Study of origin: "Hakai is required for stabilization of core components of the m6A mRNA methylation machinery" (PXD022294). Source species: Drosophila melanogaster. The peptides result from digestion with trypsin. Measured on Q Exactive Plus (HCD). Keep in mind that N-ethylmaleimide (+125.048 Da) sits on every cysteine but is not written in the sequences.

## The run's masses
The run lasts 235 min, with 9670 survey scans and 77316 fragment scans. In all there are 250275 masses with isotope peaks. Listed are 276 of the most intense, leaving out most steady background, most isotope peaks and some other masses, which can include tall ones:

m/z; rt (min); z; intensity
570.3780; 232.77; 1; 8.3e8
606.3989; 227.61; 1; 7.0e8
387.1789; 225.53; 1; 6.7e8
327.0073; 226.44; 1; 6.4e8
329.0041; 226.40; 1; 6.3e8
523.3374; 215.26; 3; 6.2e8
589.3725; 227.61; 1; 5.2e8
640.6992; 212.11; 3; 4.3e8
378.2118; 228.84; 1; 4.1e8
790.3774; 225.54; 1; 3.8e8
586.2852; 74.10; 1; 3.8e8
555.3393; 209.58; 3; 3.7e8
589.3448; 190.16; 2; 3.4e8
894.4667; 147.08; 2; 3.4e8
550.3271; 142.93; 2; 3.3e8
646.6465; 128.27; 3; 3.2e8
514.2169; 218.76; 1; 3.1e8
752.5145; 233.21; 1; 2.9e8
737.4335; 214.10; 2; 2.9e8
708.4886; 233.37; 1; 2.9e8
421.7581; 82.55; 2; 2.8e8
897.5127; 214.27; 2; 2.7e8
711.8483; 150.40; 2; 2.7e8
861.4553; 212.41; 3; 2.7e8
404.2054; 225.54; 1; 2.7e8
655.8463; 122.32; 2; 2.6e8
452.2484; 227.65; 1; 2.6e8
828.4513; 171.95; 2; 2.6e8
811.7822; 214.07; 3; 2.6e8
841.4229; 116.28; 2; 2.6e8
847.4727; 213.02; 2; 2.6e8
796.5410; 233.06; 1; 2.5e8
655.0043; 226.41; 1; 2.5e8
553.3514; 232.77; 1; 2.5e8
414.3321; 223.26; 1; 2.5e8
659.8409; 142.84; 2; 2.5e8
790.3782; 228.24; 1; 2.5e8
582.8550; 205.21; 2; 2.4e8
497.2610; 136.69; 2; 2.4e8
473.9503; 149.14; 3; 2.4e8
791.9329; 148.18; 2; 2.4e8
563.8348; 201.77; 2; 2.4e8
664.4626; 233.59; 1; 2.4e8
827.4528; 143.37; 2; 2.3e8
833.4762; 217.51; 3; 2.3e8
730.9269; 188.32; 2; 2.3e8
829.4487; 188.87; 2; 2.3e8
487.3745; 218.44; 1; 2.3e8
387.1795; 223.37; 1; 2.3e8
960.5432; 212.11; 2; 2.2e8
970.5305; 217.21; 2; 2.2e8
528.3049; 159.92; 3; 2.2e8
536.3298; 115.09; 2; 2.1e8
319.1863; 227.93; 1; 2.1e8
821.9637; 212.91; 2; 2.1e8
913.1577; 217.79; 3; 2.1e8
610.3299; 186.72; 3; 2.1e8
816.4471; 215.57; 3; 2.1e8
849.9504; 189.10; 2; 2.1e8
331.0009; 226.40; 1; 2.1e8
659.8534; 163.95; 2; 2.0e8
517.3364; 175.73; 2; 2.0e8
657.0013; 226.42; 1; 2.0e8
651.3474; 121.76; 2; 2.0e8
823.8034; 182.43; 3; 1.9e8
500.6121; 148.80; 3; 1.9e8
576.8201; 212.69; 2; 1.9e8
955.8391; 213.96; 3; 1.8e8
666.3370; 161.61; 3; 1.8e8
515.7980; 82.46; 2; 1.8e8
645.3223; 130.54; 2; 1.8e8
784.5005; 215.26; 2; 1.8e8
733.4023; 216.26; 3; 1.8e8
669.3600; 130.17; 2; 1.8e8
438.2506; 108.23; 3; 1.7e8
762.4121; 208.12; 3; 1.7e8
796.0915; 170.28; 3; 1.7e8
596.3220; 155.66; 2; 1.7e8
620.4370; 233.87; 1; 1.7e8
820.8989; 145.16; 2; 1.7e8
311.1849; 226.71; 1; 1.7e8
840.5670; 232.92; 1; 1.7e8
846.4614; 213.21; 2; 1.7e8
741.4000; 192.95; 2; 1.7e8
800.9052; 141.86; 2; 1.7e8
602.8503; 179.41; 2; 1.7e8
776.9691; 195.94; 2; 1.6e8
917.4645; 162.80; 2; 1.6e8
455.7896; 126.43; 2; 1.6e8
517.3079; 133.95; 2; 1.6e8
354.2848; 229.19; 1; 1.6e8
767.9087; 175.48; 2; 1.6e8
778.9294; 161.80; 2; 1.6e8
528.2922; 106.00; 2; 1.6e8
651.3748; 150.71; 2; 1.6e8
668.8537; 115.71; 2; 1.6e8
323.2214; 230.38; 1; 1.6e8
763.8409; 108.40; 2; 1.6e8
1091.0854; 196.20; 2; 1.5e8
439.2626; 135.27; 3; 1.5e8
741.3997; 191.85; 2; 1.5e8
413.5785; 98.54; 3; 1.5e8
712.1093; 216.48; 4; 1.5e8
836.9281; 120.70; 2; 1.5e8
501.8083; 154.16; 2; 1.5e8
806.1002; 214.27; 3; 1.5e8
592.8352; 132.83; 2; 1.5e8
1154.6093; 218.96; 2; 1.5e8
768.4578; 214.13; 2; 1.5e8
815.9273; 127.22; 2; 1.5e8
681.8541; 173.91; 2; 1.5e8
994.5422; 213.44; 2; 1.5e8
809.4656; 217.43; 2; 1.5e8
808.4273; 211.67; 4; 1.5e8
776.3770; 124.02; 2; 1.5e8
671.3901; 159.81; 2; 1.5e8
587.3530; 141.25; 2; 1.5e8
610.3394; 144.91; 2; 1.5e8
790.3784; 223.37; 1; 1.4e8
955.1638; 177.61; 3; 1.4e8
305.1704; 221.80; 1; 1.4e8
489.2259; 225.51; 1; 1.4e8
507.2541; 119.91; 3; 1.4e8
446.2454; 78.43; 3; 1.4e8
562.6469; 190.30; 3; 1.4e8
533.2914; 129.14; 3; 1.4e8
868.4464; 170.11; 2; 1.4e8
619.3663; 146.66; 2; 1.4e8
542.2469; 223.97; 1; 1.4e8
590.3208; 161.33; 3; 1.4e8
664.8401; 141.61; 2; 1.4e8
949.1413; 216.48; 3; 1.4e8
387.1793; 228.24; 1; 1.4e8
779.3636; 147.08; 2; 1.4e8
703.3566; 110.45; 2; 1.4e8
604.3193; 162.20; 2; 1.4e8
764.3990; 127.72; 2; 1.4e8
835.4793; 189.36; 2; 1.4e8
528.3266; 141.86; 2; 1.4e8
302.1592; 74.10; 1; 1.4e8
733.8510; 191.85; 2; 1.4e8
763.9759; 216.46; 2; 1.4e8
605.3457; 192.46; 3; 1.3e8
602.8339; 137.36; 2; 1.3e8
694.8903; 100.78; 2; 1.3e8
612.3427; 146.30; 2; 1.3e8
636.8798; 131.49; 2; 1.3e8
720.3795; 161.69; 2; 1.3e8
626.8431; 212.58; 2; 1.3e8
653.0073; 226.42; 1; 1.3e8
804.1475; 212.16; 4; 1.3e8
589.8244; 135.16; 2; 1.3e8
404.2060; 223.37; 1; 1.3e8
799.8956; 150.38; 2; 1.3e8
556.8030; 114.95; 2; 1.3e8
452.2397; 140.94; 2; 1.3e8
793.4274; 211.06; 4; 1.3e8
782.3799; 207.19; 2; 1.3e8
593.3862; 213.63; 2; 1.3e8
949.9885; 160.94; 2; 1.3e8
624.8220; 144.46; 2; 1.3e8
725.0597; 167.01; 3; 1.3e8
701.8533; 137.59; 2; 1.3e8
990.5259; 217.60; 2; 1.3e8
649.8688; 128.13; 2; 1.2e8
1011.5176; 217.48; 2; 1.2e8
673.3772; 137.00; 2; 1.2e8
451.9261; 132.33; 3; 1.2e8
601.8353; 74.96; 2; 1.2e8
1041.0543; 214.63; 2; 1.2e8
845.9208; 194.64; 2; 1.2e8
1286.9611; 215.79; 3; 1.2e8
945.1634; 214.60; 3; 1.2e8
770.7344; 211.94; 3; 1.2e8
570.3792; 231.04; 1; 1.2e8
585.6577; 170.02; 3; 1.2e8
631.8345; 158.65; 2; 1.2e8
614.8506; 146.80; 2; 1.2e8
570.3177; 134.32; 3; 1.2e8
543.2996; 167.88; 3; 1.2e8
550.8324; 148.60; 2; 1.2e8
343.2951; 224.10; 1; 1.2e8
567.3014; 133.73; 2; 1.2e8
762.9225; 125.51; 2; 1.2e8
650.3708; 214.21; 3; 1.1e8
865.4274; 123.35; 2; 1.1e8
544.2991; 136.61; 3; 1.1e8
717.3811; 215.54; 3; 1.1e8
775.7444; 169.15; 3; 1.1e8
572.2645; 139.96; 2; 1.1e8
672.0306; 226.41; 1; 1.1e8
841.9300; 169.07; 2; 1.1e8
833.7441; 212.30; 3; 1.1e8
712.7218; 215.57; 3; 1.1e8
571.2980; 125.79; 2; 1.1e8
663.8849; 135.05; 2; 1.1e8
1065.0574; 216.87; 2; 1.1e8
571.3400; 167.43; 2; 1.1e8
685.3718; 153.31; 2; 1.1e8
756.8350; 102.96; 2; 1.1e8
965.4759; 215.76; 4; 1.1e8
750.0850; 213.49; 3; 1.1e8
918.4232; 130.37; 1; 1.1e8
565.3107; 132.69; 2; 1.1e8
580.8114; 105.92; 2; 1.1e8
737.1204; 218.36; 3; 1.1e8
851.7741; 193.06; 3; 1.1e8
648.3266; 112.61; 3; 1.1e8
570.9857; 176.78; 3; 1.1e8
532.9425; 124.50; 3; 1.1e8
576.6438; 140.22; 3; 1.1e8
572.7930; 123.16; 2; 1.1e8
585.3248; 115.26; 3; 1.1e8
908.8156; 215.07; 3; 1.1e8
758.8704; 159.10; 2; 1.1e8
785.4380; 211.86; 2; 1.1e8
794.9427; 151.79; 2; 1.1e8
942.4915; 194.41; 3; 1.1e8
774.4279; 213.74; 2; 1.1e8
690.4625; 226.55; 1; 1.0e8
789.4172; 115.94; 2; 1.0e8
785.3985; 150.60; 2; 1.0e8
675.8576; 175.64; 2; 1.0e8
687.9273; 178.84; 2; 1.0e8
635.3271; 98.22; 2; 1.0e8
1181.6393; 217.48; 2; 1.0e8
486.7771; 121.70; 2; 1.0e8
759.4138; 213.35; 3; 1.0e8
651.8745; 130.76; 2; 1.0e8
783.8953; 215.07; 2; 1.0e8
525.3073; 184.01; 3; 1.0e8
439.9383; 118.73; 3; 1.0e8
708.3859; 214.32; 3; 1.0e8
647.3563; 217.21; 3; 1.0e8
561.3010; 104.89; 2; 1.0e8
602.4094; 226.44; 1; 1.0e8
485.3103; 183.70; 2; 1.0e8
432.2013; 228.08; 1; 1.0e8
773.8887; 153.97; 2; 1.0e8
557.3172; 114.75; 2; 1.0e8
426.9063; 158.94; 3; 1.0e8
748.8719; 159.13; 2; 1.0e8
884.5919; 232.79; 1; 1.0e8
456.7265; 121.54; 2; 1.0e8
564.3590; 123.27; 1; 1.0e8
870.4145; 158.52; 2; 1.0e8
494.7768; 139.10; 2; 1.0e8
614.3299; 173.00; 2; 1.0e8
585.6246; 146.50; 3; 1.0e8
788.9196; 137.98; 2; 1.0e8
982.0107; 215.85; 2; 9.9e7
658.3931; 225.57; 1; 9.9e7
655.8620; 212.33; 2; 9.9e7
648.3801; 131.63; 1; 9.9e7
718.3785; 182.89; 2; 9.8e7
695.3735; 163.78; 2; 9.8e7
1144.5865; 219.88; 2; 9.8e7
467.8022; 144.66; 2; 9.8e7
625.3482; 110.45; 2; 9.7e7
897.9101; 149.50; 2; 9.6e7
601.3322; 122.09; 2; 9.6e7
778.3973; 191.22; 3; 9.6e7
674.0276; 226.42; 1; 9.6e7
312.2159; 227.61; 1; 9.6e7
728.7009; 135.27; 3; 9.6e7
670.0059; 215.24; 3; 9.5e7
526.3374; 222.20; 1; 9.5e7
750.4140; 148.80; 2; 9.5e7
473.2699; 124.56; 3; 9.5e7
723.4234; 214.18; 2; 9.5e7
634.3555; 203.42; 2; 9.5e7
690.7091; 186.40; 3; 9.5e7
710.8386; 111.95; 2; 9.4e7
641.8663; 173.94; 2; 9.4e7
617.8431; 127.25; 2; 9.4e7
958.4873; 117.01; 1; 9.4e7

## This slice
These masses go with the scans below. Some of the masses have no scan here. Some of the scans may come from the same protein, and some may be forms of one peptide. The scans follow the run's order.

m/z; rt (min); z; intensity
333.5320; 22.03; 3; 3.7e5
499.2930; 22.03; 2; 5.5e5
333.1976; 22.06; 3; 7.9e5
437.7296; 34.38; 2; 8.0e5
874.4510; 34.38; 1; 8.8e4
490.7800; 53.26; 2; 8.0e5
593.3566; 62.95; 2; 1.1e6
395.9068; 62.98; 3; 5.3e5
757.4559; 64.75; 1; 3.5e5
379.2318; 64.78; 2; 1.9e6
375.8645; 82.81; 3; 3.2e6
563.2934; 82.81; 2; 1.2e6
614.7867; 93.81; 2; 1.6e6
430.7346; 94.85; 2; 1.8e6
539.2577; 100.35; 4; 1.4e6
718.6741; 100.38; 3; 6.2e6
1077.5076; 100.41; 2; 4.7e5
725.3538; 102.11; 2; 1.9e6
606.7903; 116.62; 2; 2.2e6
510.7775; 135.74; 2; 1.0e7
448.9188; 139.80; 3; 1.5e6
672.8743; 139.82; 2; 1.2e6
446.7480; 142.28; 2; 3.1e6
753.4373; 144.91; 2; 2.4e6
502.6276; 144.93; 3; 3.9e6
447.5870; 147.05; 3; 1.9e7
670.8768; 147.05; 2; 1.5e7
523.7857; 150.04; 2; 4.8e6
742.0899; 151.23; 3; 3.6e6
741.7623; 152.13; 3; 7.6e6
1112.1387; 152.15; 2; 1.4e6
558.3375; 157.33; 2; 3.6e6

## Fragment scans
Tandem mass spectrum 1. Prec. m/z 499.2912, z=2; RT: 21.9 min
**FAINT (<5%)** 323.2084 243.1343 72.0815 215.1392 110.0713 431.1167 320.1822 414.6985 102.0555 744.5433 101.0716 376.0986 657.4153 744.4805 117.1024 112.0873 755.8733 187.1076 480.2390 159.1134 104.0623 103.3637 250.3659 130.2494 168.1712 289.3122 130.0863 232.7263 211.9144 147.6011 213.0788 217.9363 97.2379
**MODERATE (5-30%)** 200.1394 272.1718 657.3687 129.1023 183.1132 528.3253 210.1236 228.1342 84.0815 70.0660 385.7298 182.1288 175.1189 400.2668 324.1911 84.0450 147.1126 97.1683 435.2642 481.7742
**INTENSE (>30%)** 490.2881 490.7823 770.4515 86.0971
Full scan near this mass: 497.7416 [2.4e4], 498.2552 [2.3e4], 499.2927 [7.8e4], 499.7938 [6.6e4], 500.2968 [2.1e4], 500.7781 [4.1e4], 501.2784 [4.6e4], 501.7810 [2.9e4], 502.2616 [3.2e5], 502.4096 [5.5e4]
Interpretation: QVLEQKPR
Estimated confidence: 0.99
Not ruled out: none close
From: ER membrane protein complex subunit 1 (EMC1, Q9VHY6)
Peaks accounted for:
70.0660	Imm-P
72.0815	Imm-V
84.0450	Imm-E-H2O
84.0815	Imm-K-NH3
86.0971	Imm-L/I
101.0716	a1+
102.0555	Imm-E
112.0873	Imm-R-NH3
175.1189	y1+
200.1394	a2+
210.1236	b2-H2O+
215.1392	LE-CO internal
228.1342	b2+
243.1343	LE internal
272.1718	y2+
320.1822	y5-H2O++
323.2084	b3-H2O+
324.1911	b3-NH3+
385.7298	y6++
400.2668	y3+
435.2642	y7++
490.2881	precursor-H2O++
490.7823	precursor-NH3++
528.3253	y4+
657.3687	y5+
770.4515	y6+

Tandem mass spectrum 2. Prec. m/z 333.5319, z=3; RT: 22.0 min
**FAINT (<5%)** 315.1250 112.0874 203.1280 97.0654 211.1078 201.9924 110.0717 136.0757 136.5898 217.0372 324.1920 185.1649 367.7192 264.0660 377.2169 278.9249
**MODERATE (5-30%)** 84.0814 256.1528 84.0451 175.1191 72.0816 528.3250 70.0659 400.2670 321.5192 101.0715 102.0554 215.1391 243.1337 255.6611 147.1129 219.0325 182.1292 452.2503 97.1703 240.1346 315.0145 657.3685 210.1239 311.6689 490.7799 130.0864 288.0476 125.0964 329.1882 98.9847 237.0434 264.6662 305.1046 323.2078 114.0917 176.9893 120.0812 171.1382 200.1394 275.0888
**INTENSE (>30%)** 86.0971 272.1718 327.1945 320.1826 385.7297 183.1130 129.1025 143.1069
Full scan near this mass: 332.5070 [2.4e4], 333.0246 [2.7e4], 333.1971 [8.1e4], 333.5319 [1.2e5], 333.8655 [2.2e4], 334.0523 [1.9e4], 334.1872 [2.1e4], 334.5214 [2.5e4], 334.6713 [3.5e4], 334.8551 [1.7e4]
Interpretation: QVLEQKPR with an M+1 precursor
Estimated confidence: 0.99
Not ruled out: none close
From: ER membrane protein complex subunit 1 (EMC1, Q9VHY6)
Peaks accounted for:
70.0659	Imm-P
72.0816	Imm-V
84.0451	Imm-E-H2O
84.0814	Imm-K-NH3
86.0971	Imm-L/I
101.0715	a1+
102.0554	Imm-E
112.0874	Imm-R-NH3
136.5898	y2++
175.1191	y1+
200.1394	a2+
210.1239	b2-H2O+
211.1078	b2-NH3+
215.1391	LE-CO internal
243.1337	LE internal
256.1528	y4-NH3++
264.6662	y4++
272.1718	y2+
320.1826	y5-H2O++
323.2078	b3-H2O+
324.1920	b3-NH3+
327.1945	precursor-H2O+++
329.1882	y5++
377.2169	y6-NH3++
385.7297	y6++
400.2670	y3+
452.2503	b4-H2O+
528.3250	y4+
657.3685	y5+

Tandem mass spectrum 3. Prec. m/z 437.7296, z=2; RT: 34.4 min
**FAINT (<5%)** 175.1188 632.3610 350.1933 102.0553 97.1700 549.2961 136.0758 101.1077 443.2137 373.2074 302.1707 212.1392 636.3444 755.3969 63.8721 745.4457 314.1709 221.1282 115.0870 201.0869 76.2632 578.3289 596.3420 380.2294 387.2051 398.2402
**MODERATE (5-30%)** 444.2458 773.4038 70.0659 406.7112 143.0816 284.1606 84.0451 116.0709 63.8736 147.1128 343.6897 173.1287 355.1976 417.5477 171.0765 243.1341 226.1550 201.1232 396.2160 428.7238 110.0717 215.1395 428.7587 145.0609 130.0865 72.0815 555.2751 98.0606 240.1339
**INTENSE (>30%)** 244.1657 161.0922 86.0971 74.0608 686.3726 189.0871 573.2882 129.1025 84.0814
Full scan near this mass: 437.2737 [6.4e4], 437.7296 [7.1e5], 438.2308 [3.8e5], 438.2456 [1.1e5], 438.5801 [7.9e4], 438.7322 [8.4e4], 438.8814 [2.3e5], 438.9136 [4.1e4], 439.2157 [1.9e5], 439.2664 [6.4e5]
Interpretation: TSLEAEPK
Estimated confidence: 0.99
Not ruled out: none close
From: ER membrane protein complex subunit 1 (EMC1, Q9VHY6)
Peaks accounted for:
70.0659	Imm-P
74.0608	a1+
84.0451	Imm-E-H2O
84.0814	Imm-K-NH3
86.0971	Imm-L/I
101.1077	Imm-K
102.0553	Imm-E
129.1025	y1-H2O+
130.0865	y1-NH3+
147.1128	y1+
161.0922	a2+
171.0765	b2-H2O+
173.1287	SL-CO internal
189.0871	b2+
201.0869	EA internal
201.1232	SL internal
215.1395	LE-CO internal
226.1550	y2-H2O+
243.1341	LE internal
244.1657	y2+
284.1606	b3-H2O+
302.1707	b3+
314.1709	LEA internal
343.6897	y6++
355.1976	y3-H2O+
373.2074	y3+
387.2051	y7++
428.7238	precursor-H2O++
443.2137	LEAE internal
444.2458	y4+
555.2751	y5-H2O+
573.2882	y5+
686.3726	y6+
755.3969	y7-H2O+
773.4038	y7+

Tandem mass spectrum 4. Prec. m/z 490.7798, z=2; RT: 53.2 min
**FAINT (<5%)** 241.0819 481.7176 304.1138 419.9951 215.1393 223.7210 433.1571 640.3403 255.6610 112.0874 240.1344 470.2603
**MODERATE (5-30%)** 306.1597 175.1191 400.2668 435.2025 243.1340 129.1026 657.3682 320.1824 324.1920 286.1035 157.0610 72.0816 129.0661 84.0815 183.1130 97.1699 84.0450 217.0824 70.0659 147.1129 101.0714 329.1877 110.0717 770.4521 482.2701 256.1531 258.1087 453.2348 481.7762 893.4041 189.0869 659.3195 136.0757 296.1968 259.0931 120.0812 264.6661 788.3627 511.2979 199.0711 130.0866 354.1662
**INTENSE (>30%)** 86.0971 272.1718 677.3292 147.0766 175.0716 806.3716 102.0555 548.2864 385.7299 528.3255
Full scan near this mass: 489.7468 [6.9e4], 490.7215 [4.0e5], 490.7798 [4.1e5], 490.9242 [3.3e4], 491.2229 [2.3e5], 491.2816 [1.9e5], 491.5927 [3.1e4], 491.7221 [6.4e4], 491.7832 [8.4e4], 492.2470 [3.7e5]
Relative to scan 1, this peptide measures about 17.02 Da lighter. The peaks in common include that scan's y1+, y2+, y3+, y4+, y5+, y6+ and y6++.
Interpretation: [Gln->pyro-Glu]-QVLEQKPR
Estimated confidence: 0.99
Not ruled out: none close
From: ER membrane protein complex subunit 1 (EMC1, Q9VHY6)
Peaks accounted for:
70.0659	Imm-P
72.0816	Imm-V
84.0450	a1+
84.0815	Imm-K-NH3
86.0971	Imm-L/I
101.0714	Imm-Q
102.0555	Imm-E
112.0874	Imm-R-NH3
175.1191	y1+
183.1130	a2+
215.1393	LE-CO internal
243.1340	LE internal
256.1531	y4-NH3++
258.1087	EQ internal
264.6661	y4++
272.1718	y2+
296.1968	a3+
320.1824	y5-H2O++
324.1920	b3+
329.1877	y5++
385.7299	y6++
400.2668	y3+
453.2348	b4+
470.2603	VLEQ internal
481.7762	precursor-H2O++
482.2701	precursor-NH3++
511.2979	y4-NH3+
528.3255	y4+
640.3403	y5-NH3+
657.3682	y5+
770.4521	y6+
Probably co-isolated: SSEELEMR, charge 2, m/z 490.72; its peaks: b2+ 175.0716, b3+ 304.1138, y2+ 306.1597, b4+ 433.1571, y3+ 435.2025, y4+ 548.2864, y5+ 677.3292, y6+ 806.3716, y7+ 893.4041

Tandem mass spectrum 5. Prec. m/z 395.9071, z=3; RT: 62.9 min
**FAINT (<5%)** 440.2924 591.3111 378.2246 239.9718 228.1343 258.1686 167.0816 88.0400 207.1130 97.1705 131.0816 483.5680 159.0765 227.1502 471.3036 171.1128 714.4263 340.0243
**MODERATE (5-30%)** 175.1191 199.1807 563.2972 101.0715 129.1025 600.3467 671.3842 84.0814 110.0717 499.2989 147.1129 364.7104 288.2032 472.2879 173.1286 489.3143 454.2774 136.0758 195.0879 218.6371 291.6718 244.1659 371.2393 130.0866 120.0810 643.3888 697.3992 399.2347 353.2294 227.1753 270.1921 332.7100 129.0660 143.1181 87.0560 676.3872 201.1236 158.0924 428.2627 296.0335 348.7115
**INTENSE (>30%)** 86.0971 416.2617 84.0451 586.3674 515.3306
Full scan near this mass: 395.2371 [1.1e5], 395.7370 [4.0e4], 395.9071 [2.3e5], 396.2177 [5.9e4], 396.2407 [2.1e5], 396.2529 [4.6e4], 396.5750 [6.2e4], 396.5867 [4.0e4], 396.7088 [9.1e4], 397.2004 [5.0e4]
Interpretation: RITTQAVQIR
Estimated confidence: 0.99
Not ruled out: none close
From: ER membrane protein complex subunit 1 (EMC1, Q9VHY6)
Peaks accounted for:
84.0451	Imm-Q-NH3
86.0971	Imm-L/I
101.0715	Imm-Q
143.1181	AV-CO internal
158.0924	y1-NH3+
171.1128	AV internal
175.1191	y1+
228.1343	b4-NH3++
258.1686	y4++
270.1921	b2+
288.2032	y2+
291.6718	b5-H2O++
353.2294	b3-H2O+
371.2393	b3+
399.2347	y3-NH3+
416.2617	y3+
454.2774	b4-H2O+
472.2879	b4+
515.3306	y4+
586.3674	y5+
600.3467	b5+
643.3888	a6+
671.3842	b6+
697.3992	y6-NH3+
714.4263	y6+

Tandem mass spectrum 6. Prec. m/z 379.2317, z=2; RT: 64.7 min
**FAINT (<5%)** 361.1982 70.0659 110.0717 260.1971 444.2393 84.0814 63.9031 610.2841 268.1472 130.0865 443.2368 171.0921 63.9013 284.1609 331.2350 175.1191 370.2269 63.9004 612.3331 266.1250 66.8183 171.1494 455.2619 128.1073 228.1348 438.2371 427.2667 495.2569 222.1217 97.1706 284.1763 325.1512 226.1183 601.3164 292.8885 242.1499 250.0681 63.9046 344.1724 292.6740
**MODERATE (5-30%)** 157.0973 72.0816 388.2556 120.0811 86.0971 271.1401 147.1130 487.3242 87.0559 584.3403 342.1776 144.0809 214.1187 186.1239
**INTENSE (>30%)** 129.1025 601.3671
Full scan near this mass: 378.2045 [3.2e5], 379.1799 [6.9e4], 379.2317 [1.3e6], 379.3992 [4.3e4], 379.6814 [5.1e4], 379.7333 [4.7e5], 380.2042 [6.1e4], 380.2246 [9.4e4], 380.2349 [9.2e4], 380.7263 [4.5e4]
Interpretation: GVNVGALK
Estimated confidence: 0.99
Not ruled out: none close
From: ER membrane protein complex subunit 1 (EMC1, Q9VHY6)
Peaks accounted for:
72.0816	Imm-V
84.0814	Imm-K-NH3
86.0971	Imm-L/I
87.0559	Imm-N
129.1025	a2+
130.0865	y1-NH3+
147.1130	y1+
157.0973	b2+
186.1239	VN-CO internal
214.1187	VN internal
228.1348	VGA internal
242.1499	GAL internal
260.1971	y2+
271.1401	b3+
292.6740	y6-NH3++
331.2350	y3+
342.1776	NVGA internal
370.2269	precursor-H2O++
388.2556	y4+
487.3242	y5+
584.3403	y6-NH3+
601.3671	y6+

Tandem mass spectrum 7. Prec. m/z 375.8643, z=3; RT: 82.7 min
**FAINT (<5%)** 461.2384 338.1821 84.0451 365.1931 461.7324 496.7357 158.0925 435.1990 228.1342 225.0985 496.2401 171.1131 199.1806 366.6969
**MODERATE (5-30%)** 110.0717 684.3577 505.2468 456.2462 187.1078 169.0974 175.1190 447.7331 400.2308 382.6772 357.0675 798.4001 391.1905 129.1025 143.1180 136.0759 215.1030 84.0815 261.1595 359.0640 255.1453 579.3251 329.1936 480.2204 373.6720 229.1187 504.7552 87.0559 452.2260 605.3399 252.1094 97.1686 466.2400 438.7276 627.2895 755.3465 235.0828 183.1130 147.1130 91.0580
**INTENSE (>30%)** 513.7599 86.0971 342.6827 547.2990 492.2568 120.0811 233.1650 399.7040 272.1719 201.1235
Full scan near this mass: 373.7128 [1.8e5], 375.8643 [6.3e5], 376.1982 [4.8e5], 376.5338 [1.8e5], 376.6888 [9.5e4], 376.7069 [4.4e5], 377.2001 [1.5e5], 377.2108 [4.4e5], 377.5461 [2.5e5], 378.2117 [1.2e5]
Interpretation: VDLNHFQPR
Estimated confidence: 0.99
Not ruled out: none close
From: ER membrane protein complex subunit 1 (EMC1, Q9VHY6)
Peaks accounted for:
84.0451	Imm-Q-NH3
86.0971	Imm-L/I
87.0559	Imm-N
110.0717	Imm-H
120.0811	Imm-F
158.0925	y1-NH3+
175.1190	y1+
187.1078	a2+
201.1235	DL-CO internal
215.1030	b2+
228.1342	LN internal
229.1187	DL internal
252.1094	NH internal
255.1453	y2-NH3+
272.1719	y2+
342.6827	y5++
365.1931	LNH internal
391.1905	y6-NH3++
399.7040	y6++
400.2308	y3+
447.7331	y7-NH3++
456.2462	y7++
480.2204	DLNH internal
504.7552	y8-H2O++
505.2468	y8-NH3++
513.7599	y8++
547.2990	y4+
684.3577	y5+
798.4001	y6+

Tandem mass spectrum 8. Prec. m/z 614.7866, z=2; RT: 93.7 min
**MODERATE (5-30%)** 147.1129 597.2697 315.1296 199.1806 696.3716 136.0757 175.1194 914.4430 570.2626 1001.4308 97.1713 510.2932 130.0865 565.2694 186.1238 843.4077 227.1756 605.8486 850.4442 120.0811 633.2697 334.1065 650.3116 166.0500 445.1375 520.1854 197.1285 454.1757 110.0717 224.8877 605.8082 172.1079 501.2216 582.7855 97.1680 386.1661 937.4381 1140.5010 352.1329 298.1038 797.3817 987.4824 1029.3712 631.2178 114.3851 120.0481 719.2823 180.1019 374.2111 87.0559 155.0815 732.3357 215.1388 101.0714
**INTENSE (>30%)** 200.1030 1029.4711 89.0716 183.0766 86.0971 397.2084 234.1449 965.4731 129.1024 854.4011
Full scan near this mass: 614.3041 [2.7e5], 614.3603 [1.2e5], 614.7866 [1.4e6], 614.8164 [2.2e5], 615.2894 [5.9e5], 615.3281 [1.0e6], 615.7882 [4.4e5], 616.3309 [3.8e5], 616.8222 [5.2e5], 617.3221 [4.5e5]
Interpretation: AQDAM[Oxidation]WIYSK
Estimated confidence: 0.99
Not ruled out: none close
From: ER membrane protein complex subunit 1 (EMC1, Q9VHY6)
Peaks accounted for:
86.0971	Imm-L/I
101.0714	Imm-Q
129.1024	y1-H2O+
130.0865	y1-NH3+
136.0757	Imm-Y
147.1129	y1+
172.1079	a2+
183.0766	b2-NH3+
200.1030	b2+
234.1449	y2+
298.1038	b3-NH3+
315.1296	b3+
334.1065	DAM[Oxidation] internal
386.1661	b4+
397.2084	y3+
510.2932	y4+
520.1854	DAM[Oxidation]W internal
570.2626	y9-H2O++
582.7855	precursor-CH4SO++
696.3716	y5+
719.2823	b6+
843.4077	y6+
850.4442	y7-CH4SO+
914.4430	y7+
965.4731	y8-CH4SO+
1029.4711	y8+
1140.5010	y9-NH3+

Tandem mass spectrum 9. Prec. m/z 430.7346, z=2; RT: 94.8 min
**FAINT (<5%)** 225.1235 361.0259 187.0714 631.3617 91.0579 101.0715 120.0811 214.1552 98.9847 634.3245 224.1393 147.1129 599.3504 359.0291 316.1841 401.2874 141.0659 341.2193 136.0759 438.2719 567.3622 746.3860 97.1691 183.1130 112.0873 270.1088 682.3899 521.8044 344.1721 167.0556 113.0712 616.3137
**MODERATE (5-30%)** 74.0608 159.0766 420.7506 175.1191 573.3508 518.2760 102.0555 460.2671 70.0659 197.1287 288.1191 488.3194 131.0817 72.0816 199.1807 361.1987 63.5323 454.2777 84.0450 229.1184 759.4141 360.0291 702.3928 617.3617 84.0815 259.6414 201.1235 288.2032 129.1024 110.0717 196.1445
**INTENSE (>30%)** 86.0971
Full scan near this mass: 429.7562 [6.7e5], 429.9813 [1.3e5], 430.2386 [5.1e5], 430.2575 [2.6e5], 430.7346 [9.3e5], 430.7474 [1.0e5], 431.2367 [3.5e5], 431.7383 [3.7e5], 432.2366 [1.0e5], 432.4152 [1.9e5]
Interpretation: TGELVWR
Estimated confidence: 0.99
Not ruled out: none close
From: ER membrane protein complex subunit 1 (EMC1, Q9VHY6)
Peaks accounted for:
72.0816	Imm-V
74.0608	a1+
84.0450	Imm-E-H2O
86.0971	Imm-L/I
102.0555	Imm-E
112.0873	Imm-R-NH3
131.0817	a2+
141.0659	b2-H2O+
159.0766	b2+
175.1191	y1+
187.0714	GE internal
270.1088	b3-H2O+
288.1191	b3+
344.1721	y2-NH3+
361.1987	y2+
460.2671	y3+
573.3508	y4+
702.3928	y5+
759.4141	y6+

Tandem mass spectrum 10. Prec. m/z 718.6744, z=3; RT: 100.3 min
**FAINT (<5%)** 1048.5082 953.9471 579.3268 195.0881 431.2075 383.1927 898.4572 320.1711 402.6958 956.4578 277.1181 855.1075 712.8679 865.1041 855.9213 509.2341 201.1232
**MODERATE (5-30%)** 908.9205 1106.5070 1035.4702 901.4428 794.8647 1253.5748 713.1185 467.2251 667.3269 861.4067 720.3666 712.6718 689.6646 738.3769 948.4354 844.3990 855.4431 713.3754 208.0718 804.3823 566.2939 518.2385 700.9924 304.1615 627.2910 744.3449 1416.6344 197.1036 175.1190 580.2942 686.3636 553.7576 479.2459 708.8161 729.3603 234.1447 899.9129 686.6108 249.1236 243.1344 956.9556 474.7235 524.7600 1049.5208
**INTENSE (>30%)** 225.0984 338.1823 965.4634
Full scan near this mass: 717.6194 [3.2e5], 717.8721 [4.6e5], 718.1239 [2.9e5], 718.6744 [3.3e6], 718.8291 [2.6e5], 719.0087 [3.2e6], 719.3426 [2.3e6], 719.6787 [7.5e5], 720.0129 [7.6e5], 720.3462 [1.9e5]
Interpretation: SHLEVTAYFASSGHSTGSTSK
Estimated confidence: 0.99
Not ruled out: none close
From: ER membrane protein complex subunit 1 (EMC1, Q9VHY6)
Peaks accounted for:
195.0881	GH internal
197.1036	a2+
201.1232	VT internal
225.0984	b2+
234.1447	y2+
243.1344	LE internal
320.1711	b3-H2O+
338.1823	b3+
402.6958	y8++
431.2075	y9++
467.2251	b4+
474.7235	y10++
479.2459	y5+
509.2341	y11-H2O++
518.2385	y11++
524.7600	b9++
553.7576	y12++
566.2939	b5+
580.2942	y6+
627.2910	y13++
667.3269	y7+
689.6646	y20+++
708.8161	y14++
712.6718	precursor-H2O+++
720.3666	b7-H2O+
738.3769	b7+
744.3449	b14++
794.8647	y16++
804.3823	y8+
844.3990	y17++
861.4067	y9+
899.9129	y18-H2O++
901.4428	b8+
908.9205	y18++
948.4354	y10+
956.4578	y19-H2O++
956.9556	y19-NH3++
965.4634	y19++
1035.4702	y11+
1048.5082	b9+
1049.5208	b9+ M+1
1106.5070	y12+
1253.5748	y13+
1416.6344	y14+

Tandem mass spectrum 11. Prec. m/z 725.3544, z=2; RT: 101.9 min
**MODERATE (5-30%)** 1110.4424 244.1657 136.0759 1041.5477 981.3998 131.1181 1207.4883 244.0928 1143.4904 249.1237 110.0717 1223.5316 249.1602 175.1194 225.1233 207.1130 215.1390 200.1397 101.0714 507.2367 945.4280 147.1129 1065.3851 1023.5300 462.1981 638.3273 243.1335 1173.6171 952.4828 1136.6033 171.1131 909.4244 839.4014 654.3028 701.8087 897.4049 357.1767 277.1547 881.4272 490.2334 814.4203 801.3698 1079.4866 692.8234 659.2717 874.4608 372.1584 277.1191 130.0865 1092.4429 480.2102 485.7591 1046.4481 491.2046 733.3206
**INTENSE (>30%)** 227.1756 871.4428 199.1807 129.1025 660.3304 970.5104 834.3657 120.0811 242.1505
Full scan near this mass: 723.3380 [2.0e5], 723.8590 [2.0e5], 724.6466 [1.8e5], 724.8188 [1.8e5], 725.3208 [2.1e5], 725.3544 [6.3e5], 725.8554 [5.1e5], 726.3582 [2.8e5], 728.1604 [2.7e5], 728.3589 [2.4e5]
Interpretation: SSSFAVGSFNYRK
Estimated confidence: 0.85
Not ruled out: none close
From: ER membrane protein complex subunit 1 (EMC1, Q9VHY6)
Peaks accounted for:
120.0811	Imm-F
129.1025	y1-H2O+
130.0865	y1-NH3+
136.0759	Imm-Y
147.1129	y1+
244.0928	b3-H2O+
462.1981	b5-H2O+
480.2102	b5+
485.7591	y8++
638.3273	y11++
814.4203	y6+
871.4428	y7+
970.5104	y8+
1023.5300	y9-H2O+
1041.5477	y9+

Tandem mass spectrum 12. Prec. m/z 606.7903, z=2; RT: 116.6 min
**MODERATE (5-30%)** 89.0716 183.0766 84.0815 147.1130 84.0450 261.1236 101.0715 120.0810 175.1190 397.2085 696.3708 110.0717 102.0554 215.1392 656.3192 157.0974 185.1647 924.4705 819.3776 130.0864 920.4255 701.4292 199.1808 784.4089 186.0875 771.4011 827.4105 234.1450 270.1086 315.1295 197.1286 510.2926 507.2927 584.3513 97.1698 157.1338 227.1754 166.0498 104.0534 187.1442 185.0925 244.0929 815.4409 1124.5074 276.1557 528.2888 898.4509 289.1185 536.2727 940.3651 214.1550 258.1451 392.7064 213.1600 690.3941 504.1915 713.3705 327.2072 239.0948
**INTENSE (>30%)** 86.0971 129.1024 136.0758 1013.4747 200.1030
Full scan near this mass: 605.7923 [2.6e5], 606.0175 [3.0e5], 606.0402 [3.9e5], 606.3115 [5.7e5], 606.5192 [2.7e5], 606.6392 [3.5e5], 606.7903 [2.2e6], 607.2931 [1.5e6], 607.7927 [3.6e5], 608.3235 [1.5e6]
Compared with scan 8, the neutral mass is about 15.99 Da lighter. Recurring here: scan 8's b2+, b3+, y1+, y2+, y3+, y4+ and y5+. Shifted by that mass: scan 8's y6+ to 827.4105, y7+ to 898.4509, y8+ to 1013.4747.
Interpretation: AQDAMWIYSK
Estimated confidence: 0.99
Not ruled out: none close
From: ER membrane protein complex subunit 1 (EMC1, Q9VHY6)
Peaks accounted for:
84.0450	Imm-Q-NH3
84.0815	Imm-K-NH3
86.0971	Imm-L/I
101.0715	Imm-Q
104.0534	Imm-M
129.1024	y1-H2O+
130.0864	y1-NH3+
136.0758	Imm-Y
147.1130	y1+
183.0766	b2-NH3+
200.1030	b2+
234.1450	y2+
244.0929	QD internal
315.1295	b3+
397.2085	y3+
504.1915	DAMW internal
510.2926	y4+
696.3708	y5+
827.4105	y6+
898.4509	y7+
1013.4747	y8+
1124.5074	y9-NH3+

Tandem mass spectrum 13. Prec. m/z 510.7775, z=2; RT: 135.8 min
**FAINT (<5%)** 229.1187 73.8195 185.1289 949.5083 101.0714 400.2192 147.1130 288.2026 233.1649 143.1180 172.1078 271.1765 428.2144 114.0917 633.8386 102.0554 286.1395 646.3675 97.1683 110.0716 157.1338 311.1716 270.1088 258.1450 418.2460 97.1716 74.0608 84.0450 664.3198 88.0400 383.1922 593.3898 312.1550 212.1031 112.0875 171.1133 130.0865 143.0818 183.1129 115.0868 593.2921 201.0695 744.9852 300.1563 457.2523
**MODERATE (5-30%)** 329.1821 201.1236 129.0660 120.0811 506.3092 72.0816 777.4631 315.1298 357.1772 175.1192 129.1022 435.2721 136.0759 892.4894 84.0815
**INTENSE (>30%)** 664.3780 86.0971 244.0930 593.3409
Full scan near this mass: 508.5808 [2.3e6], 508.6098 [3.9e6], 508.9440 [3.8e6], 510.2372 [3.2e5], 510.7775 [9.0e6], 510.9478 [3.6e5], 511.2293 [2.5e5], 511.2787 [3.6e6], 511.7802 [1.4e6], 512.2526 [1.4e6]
Interpretation: AGDIASAFLR
Estimated confidence: 0.99
Not ruled out: none close
From: a variant or close relative of ER membrane protein complex subunit 1 (EMC1, Q9VHY6)
Peaks accounted for:
86.0971	Imm-L/I
88.0400	Imm-D
101.0714	a2+
112.0875	Imm-R-NH3
120.0811	Imm-F
129.0660	b2+
157.1338	IA-CO internal
175.1192	y1+
185.1289	IA internal
201.1236	DI-CO internal
229.1187	DI internal
244.0930	b3+
271.1765	y2-NH3+
286.1395	GDI internal
288.2026	y2+
300.1563	DIA internal
329.1821	a4+
357.1772	b4+
400.2192	a5+
418.2460	y3-NH3+
428.2144	b5+
435.2721	y3+
506.3092	y4+
593.3409	y5+
646.3675	y6-H2O+
664.3780	y6+
777.4631	y7+
892.4894	y8+
949.5083	y9+

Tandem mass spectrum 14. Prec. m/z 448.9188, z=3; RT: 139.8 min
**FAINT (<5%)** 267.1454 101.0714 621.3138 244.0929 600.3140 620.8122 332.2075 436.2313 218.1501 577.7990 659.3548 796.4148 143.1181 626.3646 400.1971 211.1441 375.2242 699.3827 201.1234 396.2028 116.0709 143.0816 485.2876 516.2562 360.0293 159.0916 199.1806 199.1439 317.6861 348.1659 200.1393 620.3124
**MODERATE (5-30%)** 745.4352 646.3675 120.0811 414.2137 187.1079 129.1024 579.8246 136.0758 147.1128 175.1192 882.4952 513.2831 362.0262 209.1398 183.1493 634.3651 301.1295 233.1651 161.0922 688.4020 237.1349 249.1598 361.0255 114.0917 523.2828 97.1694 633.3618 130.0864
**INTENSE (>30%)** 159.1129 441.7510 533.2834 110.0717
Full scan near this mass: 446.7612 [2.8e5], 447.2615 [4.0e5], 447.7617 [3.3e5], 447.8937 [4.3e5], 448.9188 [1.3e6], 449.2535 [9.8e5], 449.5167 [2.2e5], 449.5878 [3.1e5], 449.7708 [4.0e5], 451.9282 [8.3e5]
Interpretation: SVLYHVLPAW[Trp->Kynurenin]R
Estimated confidence: 0.90
Not ruled out: none close
From: ER membrane protein complex subunit 1 (EMC1, Q9VHY6)
Peaks accounted for:
110.0717	Imm-H
136.0758	Imm-Y
159.0916	Imm-W
159.1129	a2+
175.1192	y1+
183.1493	LP-CO internal
187.1079	b2+
209.1398	HV-CO internal
211.1441	LP internal
237.1349	HV internal
267.1454	y4++
301.1295	YH internal
348.1659	y2-NH3+
400.1971	YHV internal
414.2137	LYH internal
436.2313	y3+
441.7510	y7++
513.2831	VLYH internal
516.2562	y4-NH3+
523.2828	y8++
533.2834	y4+
579.8246	y9++
600.3140	b5+
646.3675	y5+
699.3827	b6+
745.4352	y6+
882.4952	y7+

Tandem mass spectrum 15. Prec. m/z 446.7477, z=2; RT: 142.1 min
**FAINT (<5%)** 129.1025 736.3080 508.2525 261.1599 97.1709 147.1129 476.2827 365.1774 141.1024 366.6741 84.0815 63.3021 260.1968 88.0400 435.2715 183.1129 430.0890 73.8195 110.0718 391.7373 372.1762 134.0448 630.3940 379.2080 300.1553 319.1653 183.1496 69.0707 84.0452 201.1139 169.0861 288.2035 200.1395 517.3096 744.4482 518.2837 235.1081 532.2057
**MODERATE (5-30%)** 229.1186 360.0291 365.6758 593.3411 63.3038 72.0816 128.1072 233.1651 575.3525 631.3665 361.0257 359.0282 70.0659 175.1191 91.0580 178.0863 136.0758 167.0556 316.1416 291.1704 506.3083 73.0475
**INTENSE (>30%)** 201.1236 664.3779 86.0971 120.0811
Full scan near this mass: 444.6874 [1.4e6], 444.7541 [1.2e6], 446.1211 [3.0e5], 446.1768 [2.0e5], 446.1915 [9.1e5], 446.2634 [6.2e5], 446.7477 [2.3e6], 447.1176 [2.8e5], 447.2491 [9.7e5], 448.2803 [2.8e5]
Against scan 13, this peptide measures about 128.06 Da lighter. Shared peaks include that scan's y1+, y2+, y3+, y4+, y5+ and y6+. Moved by the same mass: scan 13's b4+ to 229.1186 (b2+ here), b5+ to 300.1553 (b3+ here).
Interpretation: DIASAFLR
Estimated confidence: 0.99
Not ruled out: none close
From: ER membrane protein complex subunit 1 (EMC1, Q9VHY6)
Peaks accounted for:
86.0971	Imm-L/I
88.0400	a1+
120.0811	Imm-F
175.1191	y1+
201.1236	a2+
229.1186	b2+
233.1651	FL-CO internal
261.1599	FL internal
288.2035	y2+
300.1553	b3+
435.2715	y3+
506.3083	y4+
593.3411	y5+
664.3779	y6+

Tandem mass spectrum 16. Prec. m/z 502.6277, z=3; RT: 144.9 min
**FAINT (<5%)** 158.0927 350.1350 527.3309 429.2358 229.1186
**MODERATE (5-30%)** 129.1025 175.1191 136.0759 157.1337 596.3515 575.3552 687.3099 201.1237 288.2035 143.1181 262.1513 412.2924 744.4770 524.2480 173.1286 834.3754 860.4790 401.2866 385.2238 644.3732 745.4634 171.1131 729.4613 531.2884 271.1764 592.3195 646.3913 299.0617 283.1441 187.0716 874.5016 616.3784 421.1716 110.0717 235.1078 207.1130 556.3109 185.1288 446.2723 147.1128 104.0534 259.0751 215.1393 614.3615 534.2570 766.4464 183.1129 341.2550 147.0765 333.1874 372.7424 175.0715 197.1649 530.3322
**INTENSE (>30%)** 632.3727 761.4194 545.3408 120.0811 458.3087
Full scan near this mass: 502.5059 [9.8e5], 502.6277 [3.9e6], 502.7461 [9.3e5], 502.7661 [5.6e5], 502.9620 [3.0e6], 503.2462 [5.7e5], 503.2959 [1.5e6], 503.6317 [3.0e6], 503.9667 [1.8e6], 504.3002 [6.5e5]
Interpretation: KVLAYADLSSGILR
Estimated confidence: 0.99
Not ruled out: none close
From: ER membrane protein complex subunit 1 (EMC1, Q9VHY6)
Peaks accounted for:
136.0759	Imm-Y
143.1181	GI-CO internal
147.0765	SS-CO internal
157.1337	LA-CO internal
158.0927	y1-NH3+
171.1131	GI internal
173.1286	LS-CO internal
175.0715	SS internal
175.1191	y1+
183.1129	LS-H2O internal
185.1288	LA internal
187.0716	AD internal
201.1237	LS internal
207.1130	AY-CO internal
229.1186	DL internal
235.1078	AY internal
271.1764	y2-NH3+
288.2035	y2+
341.2550	b3+
350.1350	YAD internal
401.2866	y3+
412.2924	b4+
421.1716	AYAD internal
458.3087	y4+
527.3309	y5-H2O+
545.3408	y5+
575.3552	b5+
614.3615	y6-H2O+
632.3727	y6+
646.3913	b6+
745.4634	y7+
761.4194	b7+
860.4790	y8+
874.5016	b8+

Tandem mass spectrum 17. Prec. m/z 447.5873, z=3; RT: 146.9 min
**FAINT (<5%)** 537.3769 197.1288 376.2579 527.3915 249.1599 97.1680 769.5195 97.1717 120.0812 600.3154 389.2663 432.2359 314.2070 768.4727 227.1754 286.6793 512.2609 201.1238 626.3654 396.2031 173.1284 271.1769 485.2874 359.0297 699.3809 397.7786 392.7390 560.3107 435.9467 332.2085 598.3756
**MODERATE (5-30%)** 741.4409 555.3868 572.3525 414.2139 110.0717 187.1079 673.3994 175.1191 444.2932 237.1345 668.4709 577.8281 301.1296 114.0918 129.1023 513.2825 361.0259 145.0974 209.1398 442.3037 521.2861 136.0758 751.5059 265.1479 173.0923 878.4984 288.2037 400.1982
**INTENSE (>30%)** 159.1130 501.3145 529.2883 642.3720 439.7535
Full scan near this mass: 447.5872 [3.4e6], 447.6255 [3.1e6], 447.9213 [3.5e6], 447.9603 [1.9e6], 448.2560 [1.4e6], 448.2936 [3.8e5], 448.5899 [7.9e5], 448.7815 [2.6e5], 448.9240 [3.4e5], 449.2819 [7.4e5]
Compared with scan 14, this peptide measures about 3.99 Da lighter. Recurring here: that scan's b2+, b5+, b6+ and y1+. Moved by the same mass, divided by the ion's charge: that scan's y3+ to 432.2359, y4+ to 529.2883, y4++ to 265.1479, y5+ to 642.3720, y6+ to 741.4409.
Interpretation: SVLYHVLPAWR
Estimated confidence: 0.99
Not ruled out: none close
From: ER membrane protein complex subunit 1 (EMC1, Q9VHY6)
Peaks accounted for:
110.0717	Imm-H
136.0758	Imm-Y
159.1130	a2+
175.1191	y1+
187.1079	b2+
209.1398	HV-CO internal
237.1345	HV internal
265.1479	y4++
301.1296	YH internal
400.1982	YHV internal
414.2139	LYH internal
432.2359	y3+
439.7535	y7++
512.2609	y4-NH3+
513.2825	VLYH internal
521.2861	y8++
529.2883	y4+
577.8281	y9++
600.3154	b5+
642.3720	y5+
699.3809	b6+
741.4409	y6+
878.4984	y7+
Probably co-isolated: KSILLLTAGGVIR, charge 3, m/z 447.63; its peaks: y2+ 288.2037, b4+ 442.3037, y4+ 444.2932, y5+ 501.3145, b5+ 555.3868, y6+ 572.3525, b6+ 668.4709, y7+ 673.3994, b7+ 769.5195

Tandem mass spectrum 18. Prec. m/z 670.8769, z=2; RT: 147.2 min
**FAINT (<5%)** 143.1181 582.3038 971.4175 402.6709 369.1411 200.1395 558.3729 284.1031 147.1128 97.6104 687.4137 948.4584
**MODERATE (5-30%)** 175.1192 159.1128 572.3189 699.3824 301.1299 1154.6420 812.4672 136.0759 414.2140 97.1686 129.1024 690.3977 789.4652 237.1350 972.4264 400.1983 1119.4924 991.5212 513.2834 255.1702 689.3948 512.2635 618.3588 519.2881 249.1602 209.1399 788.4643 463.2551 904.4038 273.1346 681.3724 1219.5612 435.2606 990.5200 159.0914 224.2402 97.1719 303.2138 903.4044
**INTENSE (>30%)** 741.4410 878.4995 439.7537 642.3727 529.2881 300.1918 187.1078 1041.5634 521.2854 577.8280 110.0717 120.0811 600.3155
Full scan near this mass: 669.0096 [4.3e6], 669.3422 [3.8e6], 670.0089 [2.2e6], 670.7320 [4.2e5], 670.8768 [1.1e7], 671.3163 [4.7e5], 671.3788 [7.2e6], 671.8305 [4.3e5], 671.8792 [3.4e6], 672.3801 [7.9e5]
The same neutral mass as scan 17, at another charge and at about the same time. Shared peaks include scan 17's y1+, y4+, y5+, y6+, y7+, y7++, y8++ and y9++.
Interpretation: SVLYHVLPAWR
Estimated confidence: 0.99
Not ruled out: none close
From: ER membrane protein complex subunit 1 (EMC1, Q9VHY6)
Peaks accounted for:
110.0717	Imm-H
136.0759	Imm-Y
159.0914	Imm-W
159.1128	a2+
175.1192	y1+
187.1078	b2+
209.1399	HV-CO internal
237.1350	HV internal
273.1346	YH-CO internal
300.1918	b3+
301.1299	YH internal
400.1983	YHV internal
414.2140	LYH internal
435.2606	a4+
439.7537	y7++
463.2551	b4+
512.2635	y4-NH3+
513.2834	VLYH internal
521.2854	y8++
529.2881	y4+
572.3189	a5+
577.8280	y9++
582.3038	b5-H2O+
600.3155	b5+
642.3727	y5+
681.3724	b6-H2O+
699.3824	b6+
741.4410	y6+
812.4672	b7+
878.4995	y7+
1041.5634	y8+
1154.6420	y9+

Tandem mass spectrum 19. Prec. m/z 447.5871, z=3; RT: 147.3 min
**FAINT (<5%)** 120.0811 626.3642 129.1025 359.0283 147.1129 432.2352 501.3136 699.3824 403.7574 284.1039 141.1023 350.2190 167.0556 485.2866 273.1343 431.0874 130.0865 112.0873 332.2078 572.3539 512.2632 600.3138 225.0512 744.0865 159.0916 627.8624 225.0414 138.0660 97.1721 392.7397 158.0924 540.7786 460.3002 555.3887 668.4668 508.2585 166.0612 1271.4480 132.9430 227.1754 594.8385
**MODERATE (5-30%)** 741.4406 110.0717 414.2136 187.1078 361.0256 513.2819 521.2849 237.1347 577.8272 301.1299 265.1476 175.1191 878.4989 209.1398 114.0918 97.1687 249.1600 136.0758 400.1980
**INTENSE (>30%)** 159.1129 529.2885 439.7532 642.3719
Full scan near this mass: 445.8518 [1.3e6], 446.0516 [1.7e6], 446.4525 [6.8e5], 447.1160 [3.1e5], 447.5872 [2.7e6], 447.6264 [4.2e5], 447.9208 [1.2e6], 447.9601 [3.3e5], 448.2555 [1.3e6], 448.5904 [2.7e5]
The same neutral mass as scan 18, at another charge and at about the same time. Shared peaks include that scan's y1+, y4+, y5+, y6+, y7+, y7++, y8++ and y9++.
Interpretation: SVLYHVLPAWR
Estimated confidence: 0.99
Not ruled out: none close
From: ER membrane protein complex subunit 1 (EMC1, Q9VHY6)
Peaks accounted for:
110.0717	Imm-H
112.0873	Imm-R-NH3
136.0758	Imm-Y
158.0924	y1-NH3+
159.0916	Imm-W
159.1129	a2+
175.1191	y1+
187.1078	b2+
209.1398	HV-CO internal
237.1347	HV internal
265.1476	y4++
273.1343	YH-CO internal
301.1299	YH internal
350.2190	HVL internal
400.1980	YHV internal
414.2136	LYH internal
432.2352	y3+
439.7532	y7++
512.2632	y4-NH3+
513.2819	VLYH internal
521.2849	y8++
529.2885	y4+
577.8272	y9++
600.3138	b5+
642.3719	y5+
699.3824	b6+
741.4406	y6+
878.4989	y7+
Probably co-isolated: KSILLLTAGGVIR, charge 3, m/z 447.63; its peaks: y5+ 501.3136, b5+ 555.3887, y6+ 572.3539, b6+ 668.4668

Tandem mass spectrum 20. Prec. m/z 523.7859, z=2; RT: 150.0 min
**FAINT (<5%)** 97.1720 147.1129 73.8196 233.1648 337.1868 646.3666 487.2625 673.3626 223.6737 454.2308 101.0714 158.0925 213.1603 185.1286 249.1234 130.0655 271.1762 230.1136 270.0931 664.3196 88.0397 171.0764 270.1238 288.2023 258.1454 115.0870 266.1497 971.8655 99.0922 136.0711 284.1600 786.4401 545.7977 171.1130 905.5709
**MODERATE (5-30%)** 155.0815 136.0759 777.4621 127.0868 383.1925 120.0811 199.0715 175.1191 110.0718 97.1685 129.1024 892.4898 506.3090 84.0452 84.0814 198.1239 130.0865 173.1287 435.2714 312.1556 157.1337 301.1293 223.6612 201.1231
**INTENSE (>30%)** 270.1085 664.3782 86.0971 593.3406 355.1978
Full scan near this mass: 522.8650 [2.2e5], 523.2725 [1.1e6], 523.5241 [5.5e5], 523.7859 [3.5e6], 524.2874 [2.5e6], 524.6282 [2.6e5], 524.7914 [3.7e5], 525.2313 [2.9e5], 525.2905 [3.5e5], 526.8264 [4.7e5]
Relative to scan 13, the neutral mass is about 26.02 Da heavier. Shared peaks include that scan's y1+, y2+, y3+, y4+, y5+, y6+, y7+ and y8+. Moved by the same mass: scan 13's b2+ to 155.0815, b3+ to 270.1085, b4+ to 383.1925, b5+ to 454.2308.
Interpretation: [Delta:H(2)C(2)]-AGDIASAFLR
Estimated confidence: 0.85
Not ruled out: none close
From: a variant or close relative of ER membrane protein complex subunit 1 (EMC1, Q9VHY6)
Peaks accounted for:
86.0971	Imm-L/I
88.0397	Imm-D
120.0811	Imm-F
127.0868	a2+
155.0815	b2+
157.1337	IA-CO internal
158.0925	y1-NH3+
175.1191	y1+
185.1286	IA internal
230.1136	ASA internal
270.1085	b3+
271.1762	y2-NH3+
288.2023	y2+
355.1978	a4+
383.1925	b4+
435.2714	y3+
454.2308	b5+
506.3090	y4+
593.3406	y5+
646.3666	y6-H2O+
664.3782	y6+
777.4621	y7+
892.4898	y8+

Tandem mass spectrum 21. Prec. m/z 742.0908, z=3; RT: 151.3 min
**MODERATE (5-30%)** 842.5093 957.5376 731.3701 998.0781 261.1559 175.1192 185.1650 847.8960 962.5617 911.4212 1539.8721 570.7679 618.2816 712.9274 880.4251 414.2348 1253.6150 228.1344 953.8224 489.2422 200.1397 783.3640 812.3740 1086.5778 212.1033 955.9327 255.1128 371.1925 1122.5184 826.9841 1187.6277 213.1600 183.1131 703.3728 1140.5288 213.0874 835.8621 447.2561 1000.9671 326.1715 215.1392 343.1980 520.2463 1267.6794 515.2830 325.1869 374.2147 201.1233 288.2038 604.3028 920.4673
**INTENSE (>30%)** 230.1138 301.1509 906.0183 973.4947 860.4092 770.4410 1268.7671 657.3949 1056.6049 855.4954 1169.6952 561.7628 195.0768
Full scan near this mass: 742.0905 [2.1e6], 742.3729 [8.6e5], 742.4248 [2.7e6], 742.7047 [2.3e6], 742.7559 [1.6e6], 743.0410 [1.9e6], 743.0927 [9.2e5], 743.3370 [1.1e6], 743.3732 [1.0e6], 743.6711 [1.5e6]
Interpretation: TQALTGLN[Deamidated]GVVIVDGKPISVNK
Estimated confidence: 0.99
Not ruled out: none close
From: ER membrane protein complex subunit 1 (EMC1, Q9VHY6)
Peaks accounted for:
183.1131	IS-H2O internal
185.1650	VI-CO internal
201.1233	IS internal
212.1033	b2-H2O+
213.0874	b2-NH3+
213.1600	VI internal
215.1392	LT internal
230.1138	b2+
261.1559	y2+
301.1509	b3+
343.1980	y3-NH3+
371.1925	N[Deamidated]GVV internal
414.2348	b4+
447.2561	y4+
515.2830	b5+
657.3949	y6+
712.9274	y14++
770.4410	y15++
826.9841	y16++
842.5093	y8+
855.4954	y17++
906.0183	y18++
957.5376	y9+
962.5617	y19++
998.0781	y20++
1056.6049	y10+
1169.6952	y11+
1268.7671	y12+
1539.8721	y15+

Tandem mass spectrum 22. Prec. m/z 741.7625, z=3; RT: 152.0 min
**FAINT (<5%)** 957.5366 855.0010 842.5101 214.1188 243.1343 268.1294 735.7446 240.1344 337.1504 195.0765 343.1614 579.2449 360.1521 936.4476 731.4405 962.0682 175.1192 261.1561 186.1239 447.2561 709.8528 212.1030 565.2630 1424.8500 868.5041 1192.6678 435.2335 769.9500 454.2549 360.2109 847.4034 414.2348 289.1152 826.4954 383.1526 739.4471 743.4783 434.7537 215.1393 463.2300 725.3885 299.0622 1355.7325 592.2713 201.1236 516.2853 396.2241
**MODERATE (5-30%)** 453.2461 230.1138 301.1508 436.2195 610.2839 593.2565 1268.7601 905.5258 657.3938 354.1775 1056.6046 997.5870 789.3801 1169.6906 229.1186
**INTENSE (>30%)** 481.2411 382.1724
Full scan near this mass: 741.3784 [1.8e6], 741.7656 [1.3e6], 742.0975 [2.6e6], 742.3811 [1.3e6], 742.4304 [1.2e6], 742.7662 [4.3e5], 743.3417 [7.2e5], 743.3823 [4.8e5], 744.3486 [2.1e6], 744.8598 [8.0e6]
Compared with scan 21, the neutral mass is about 0.98 Da lighter. Shared peaks include scan 21's y2+, y4+, y6+, y8+, y9+, y10+, y11+ and y12+. Shifted by that mass, divided by the ion's charge: scan 21's y15++ to 769.9500, y16++ to 826.4954, y17++ to 855.0010, y18++ to 905.5258, y19++ to 962.0682.
Interpretation: TQALTGLNGVVIVDGKPISVNK
Estimated confidence: 0.99
Not ruled out: none close
From: ER membrane protein complex subunit 1 (EMC1, Q9VHY6)
Peaks accounted for:
212.1030	b2-H2O+
230.1138	b2+
261.1561	y2+
301.1508	b3+
396.2241	b4-H2O+
414.2348	b4+
447.2561	y4+
657.3938	y6+
769.9500	y15++
826.4954	y16++
842.5101	y8+
855.0010	y17++
905.5258	y18++
957.5366	y9+
962.0682	y19++
997.5870	y20++
1056.6046	y10+
1169.6906	y11+
1268.7601	y12+
1424.8500	y14+

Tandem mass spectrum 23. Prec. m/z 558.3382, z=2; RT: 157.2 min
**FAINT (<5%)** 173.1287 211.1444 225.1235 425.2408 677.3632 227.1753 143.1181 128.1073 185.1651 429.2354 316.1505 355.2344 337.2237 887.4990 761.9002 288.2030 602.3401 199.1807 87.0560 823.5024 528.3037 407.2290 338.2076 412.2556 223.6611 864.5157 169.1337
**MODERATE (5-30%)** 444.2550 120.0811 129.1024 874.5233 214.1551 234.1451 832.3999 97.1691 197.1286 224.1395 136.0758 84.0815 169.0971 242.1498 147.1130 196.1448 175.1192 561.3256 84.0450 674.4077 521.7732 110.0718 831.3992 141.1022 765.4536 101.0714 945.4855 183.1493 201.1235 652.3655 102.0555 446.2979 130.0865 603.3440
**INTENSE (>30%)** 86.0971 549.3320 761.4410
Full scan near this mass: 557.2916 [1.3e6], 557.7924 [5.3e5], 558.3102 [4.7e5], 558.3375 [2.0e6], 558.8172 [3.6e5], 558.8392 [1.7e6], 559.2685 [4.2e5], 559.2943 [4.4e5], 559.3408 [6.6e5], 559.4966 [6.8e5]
Interpretation: QLISLDLVSK
Estimated confidence: 0.99
Not ruled out: none close
From: ER membrane protein complex subunit 1 (EMC1, Q9VHY6)
Peaks accounted for:
84.0450	Imm-Q-NH3
84.0815	Imm-K-NH3
86.0971	Imm-L/I
101.0714	a1+
129.1024	y1-H2O+
130.0865	y1-NH3+
147.1130	y1+
173.1287	IS-CO internal
199.1807	LI-CO internal
201.1235	IS internal
214.1551	a2+
224.1395	b2-H2O+
225.1235	b2-NH3+
227.1753	LI internal
234.1451	y2+
242.1498	b2+
316.1505	SLD internal
337.2237	b3-H2O+
338.2076	b3-NH3+
355.2344	b3+
425.2408	b4-NH3+
429.2354	ISLD internal
446.2979	y4+
549.3320	precursor-H2O++
561.3256	y5+
652.3655	b6-H2O+
674.4077	y6+
761.4410	y7+
765.4536	b7-H2O+
864.5157	b8-H2O+
874.5233	y8+

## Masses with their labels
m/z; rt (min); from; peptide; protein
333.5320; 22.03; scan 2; QVLEQKPR with an M+1 precursor; EMC1
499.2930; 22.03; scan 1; QVLEQKPR; EMC1
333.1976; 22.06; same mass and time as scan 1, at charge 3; QVLEQKPR; EMC1
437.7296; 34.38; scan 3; TSLEAEPK; EMC1
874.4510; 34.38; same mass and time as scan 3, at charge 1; TSLEAEPK; EMC1
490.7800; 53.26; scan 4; [Gln->pyro-Glu]-QVLEQKPR; EMC1
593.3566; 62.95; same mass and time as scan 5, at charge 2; RITTQAVQIR; EMC1
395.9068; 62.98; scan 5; RITTQAVQIR; EMC1
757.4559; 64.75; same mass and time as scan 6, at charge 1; GVNVGALK; EMC1
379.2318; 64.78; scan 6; GVNVGALK; EMC1
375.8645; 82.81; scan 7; VDLNHFQPR; EMC1
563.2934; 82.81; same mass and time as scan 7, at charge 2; VDLNHFQPR; EMC1
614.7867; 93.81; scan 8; AQDAM[Oxidation]WIYSK; EMC1
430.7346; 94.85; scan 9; TGELVWR; EMC1
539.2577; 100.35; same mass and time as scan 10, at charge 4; SHLEVTAYFASSGHSTGSTSK; EMC1
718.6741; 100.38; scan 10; SHLEVTAYFASSGHSTGSTSK; EMC1
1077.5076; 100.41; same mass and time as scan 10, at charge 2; SHLEVTAYFASSGHSTGSTSK; EMC1
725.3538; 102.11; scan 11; SSSFAVGSFNYRK; EMC1
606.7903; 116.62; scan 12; AQDAMWIYSK; EMC1
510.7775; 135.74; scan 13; AGDIASAFLR; a variant or close relative of EMC1
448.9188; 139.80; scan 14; SVLYHVLPAW[Trp->Kynurenin]R; EMC1
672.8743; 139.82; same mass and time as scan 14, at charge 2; SVLYHVLPAW[Trp->Kynurenin]R; EMC1
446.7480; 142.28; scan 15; DIASAFLR; EMC1
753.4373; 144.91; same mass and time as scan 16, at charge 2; KVLAYADLSSGILR; EMC1
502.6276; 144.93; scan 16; KVLAYADLSSGILR; EMC1
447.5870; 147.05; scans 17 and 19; SVLYHVLPAWR; EMC1
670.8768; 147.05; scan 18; SVLYHVLPAWR; EMC1
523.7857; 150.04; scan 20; [Delta:H(2)C(2)]-AGDIASAFLR; a variant or close relative of EMC1
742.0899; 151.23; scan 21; TQALTGLN[Deamidated]GVVIVDGKPISVNK; EMC1
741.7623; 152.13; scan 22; TQALTGLNGVVIVDGKPISVNK; EMC1
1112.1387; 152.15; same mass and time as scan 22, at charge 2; TQALTGLNGVVIVDGKPISVNK; EMC1
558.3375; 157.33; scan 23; QLISLDLVSK; EMC1

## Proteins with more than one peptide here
- Scans 1, 2, 3, 4, 5, 6, 7, 8, 9, 10, 11, 12, 13, 14, 15, 16, 17, 18, 19, 20, 21, 22 and 23: 15 peptides of ER membrane protein complex subunit 1 (EMC1, Q9VHY6) or of its close relatives.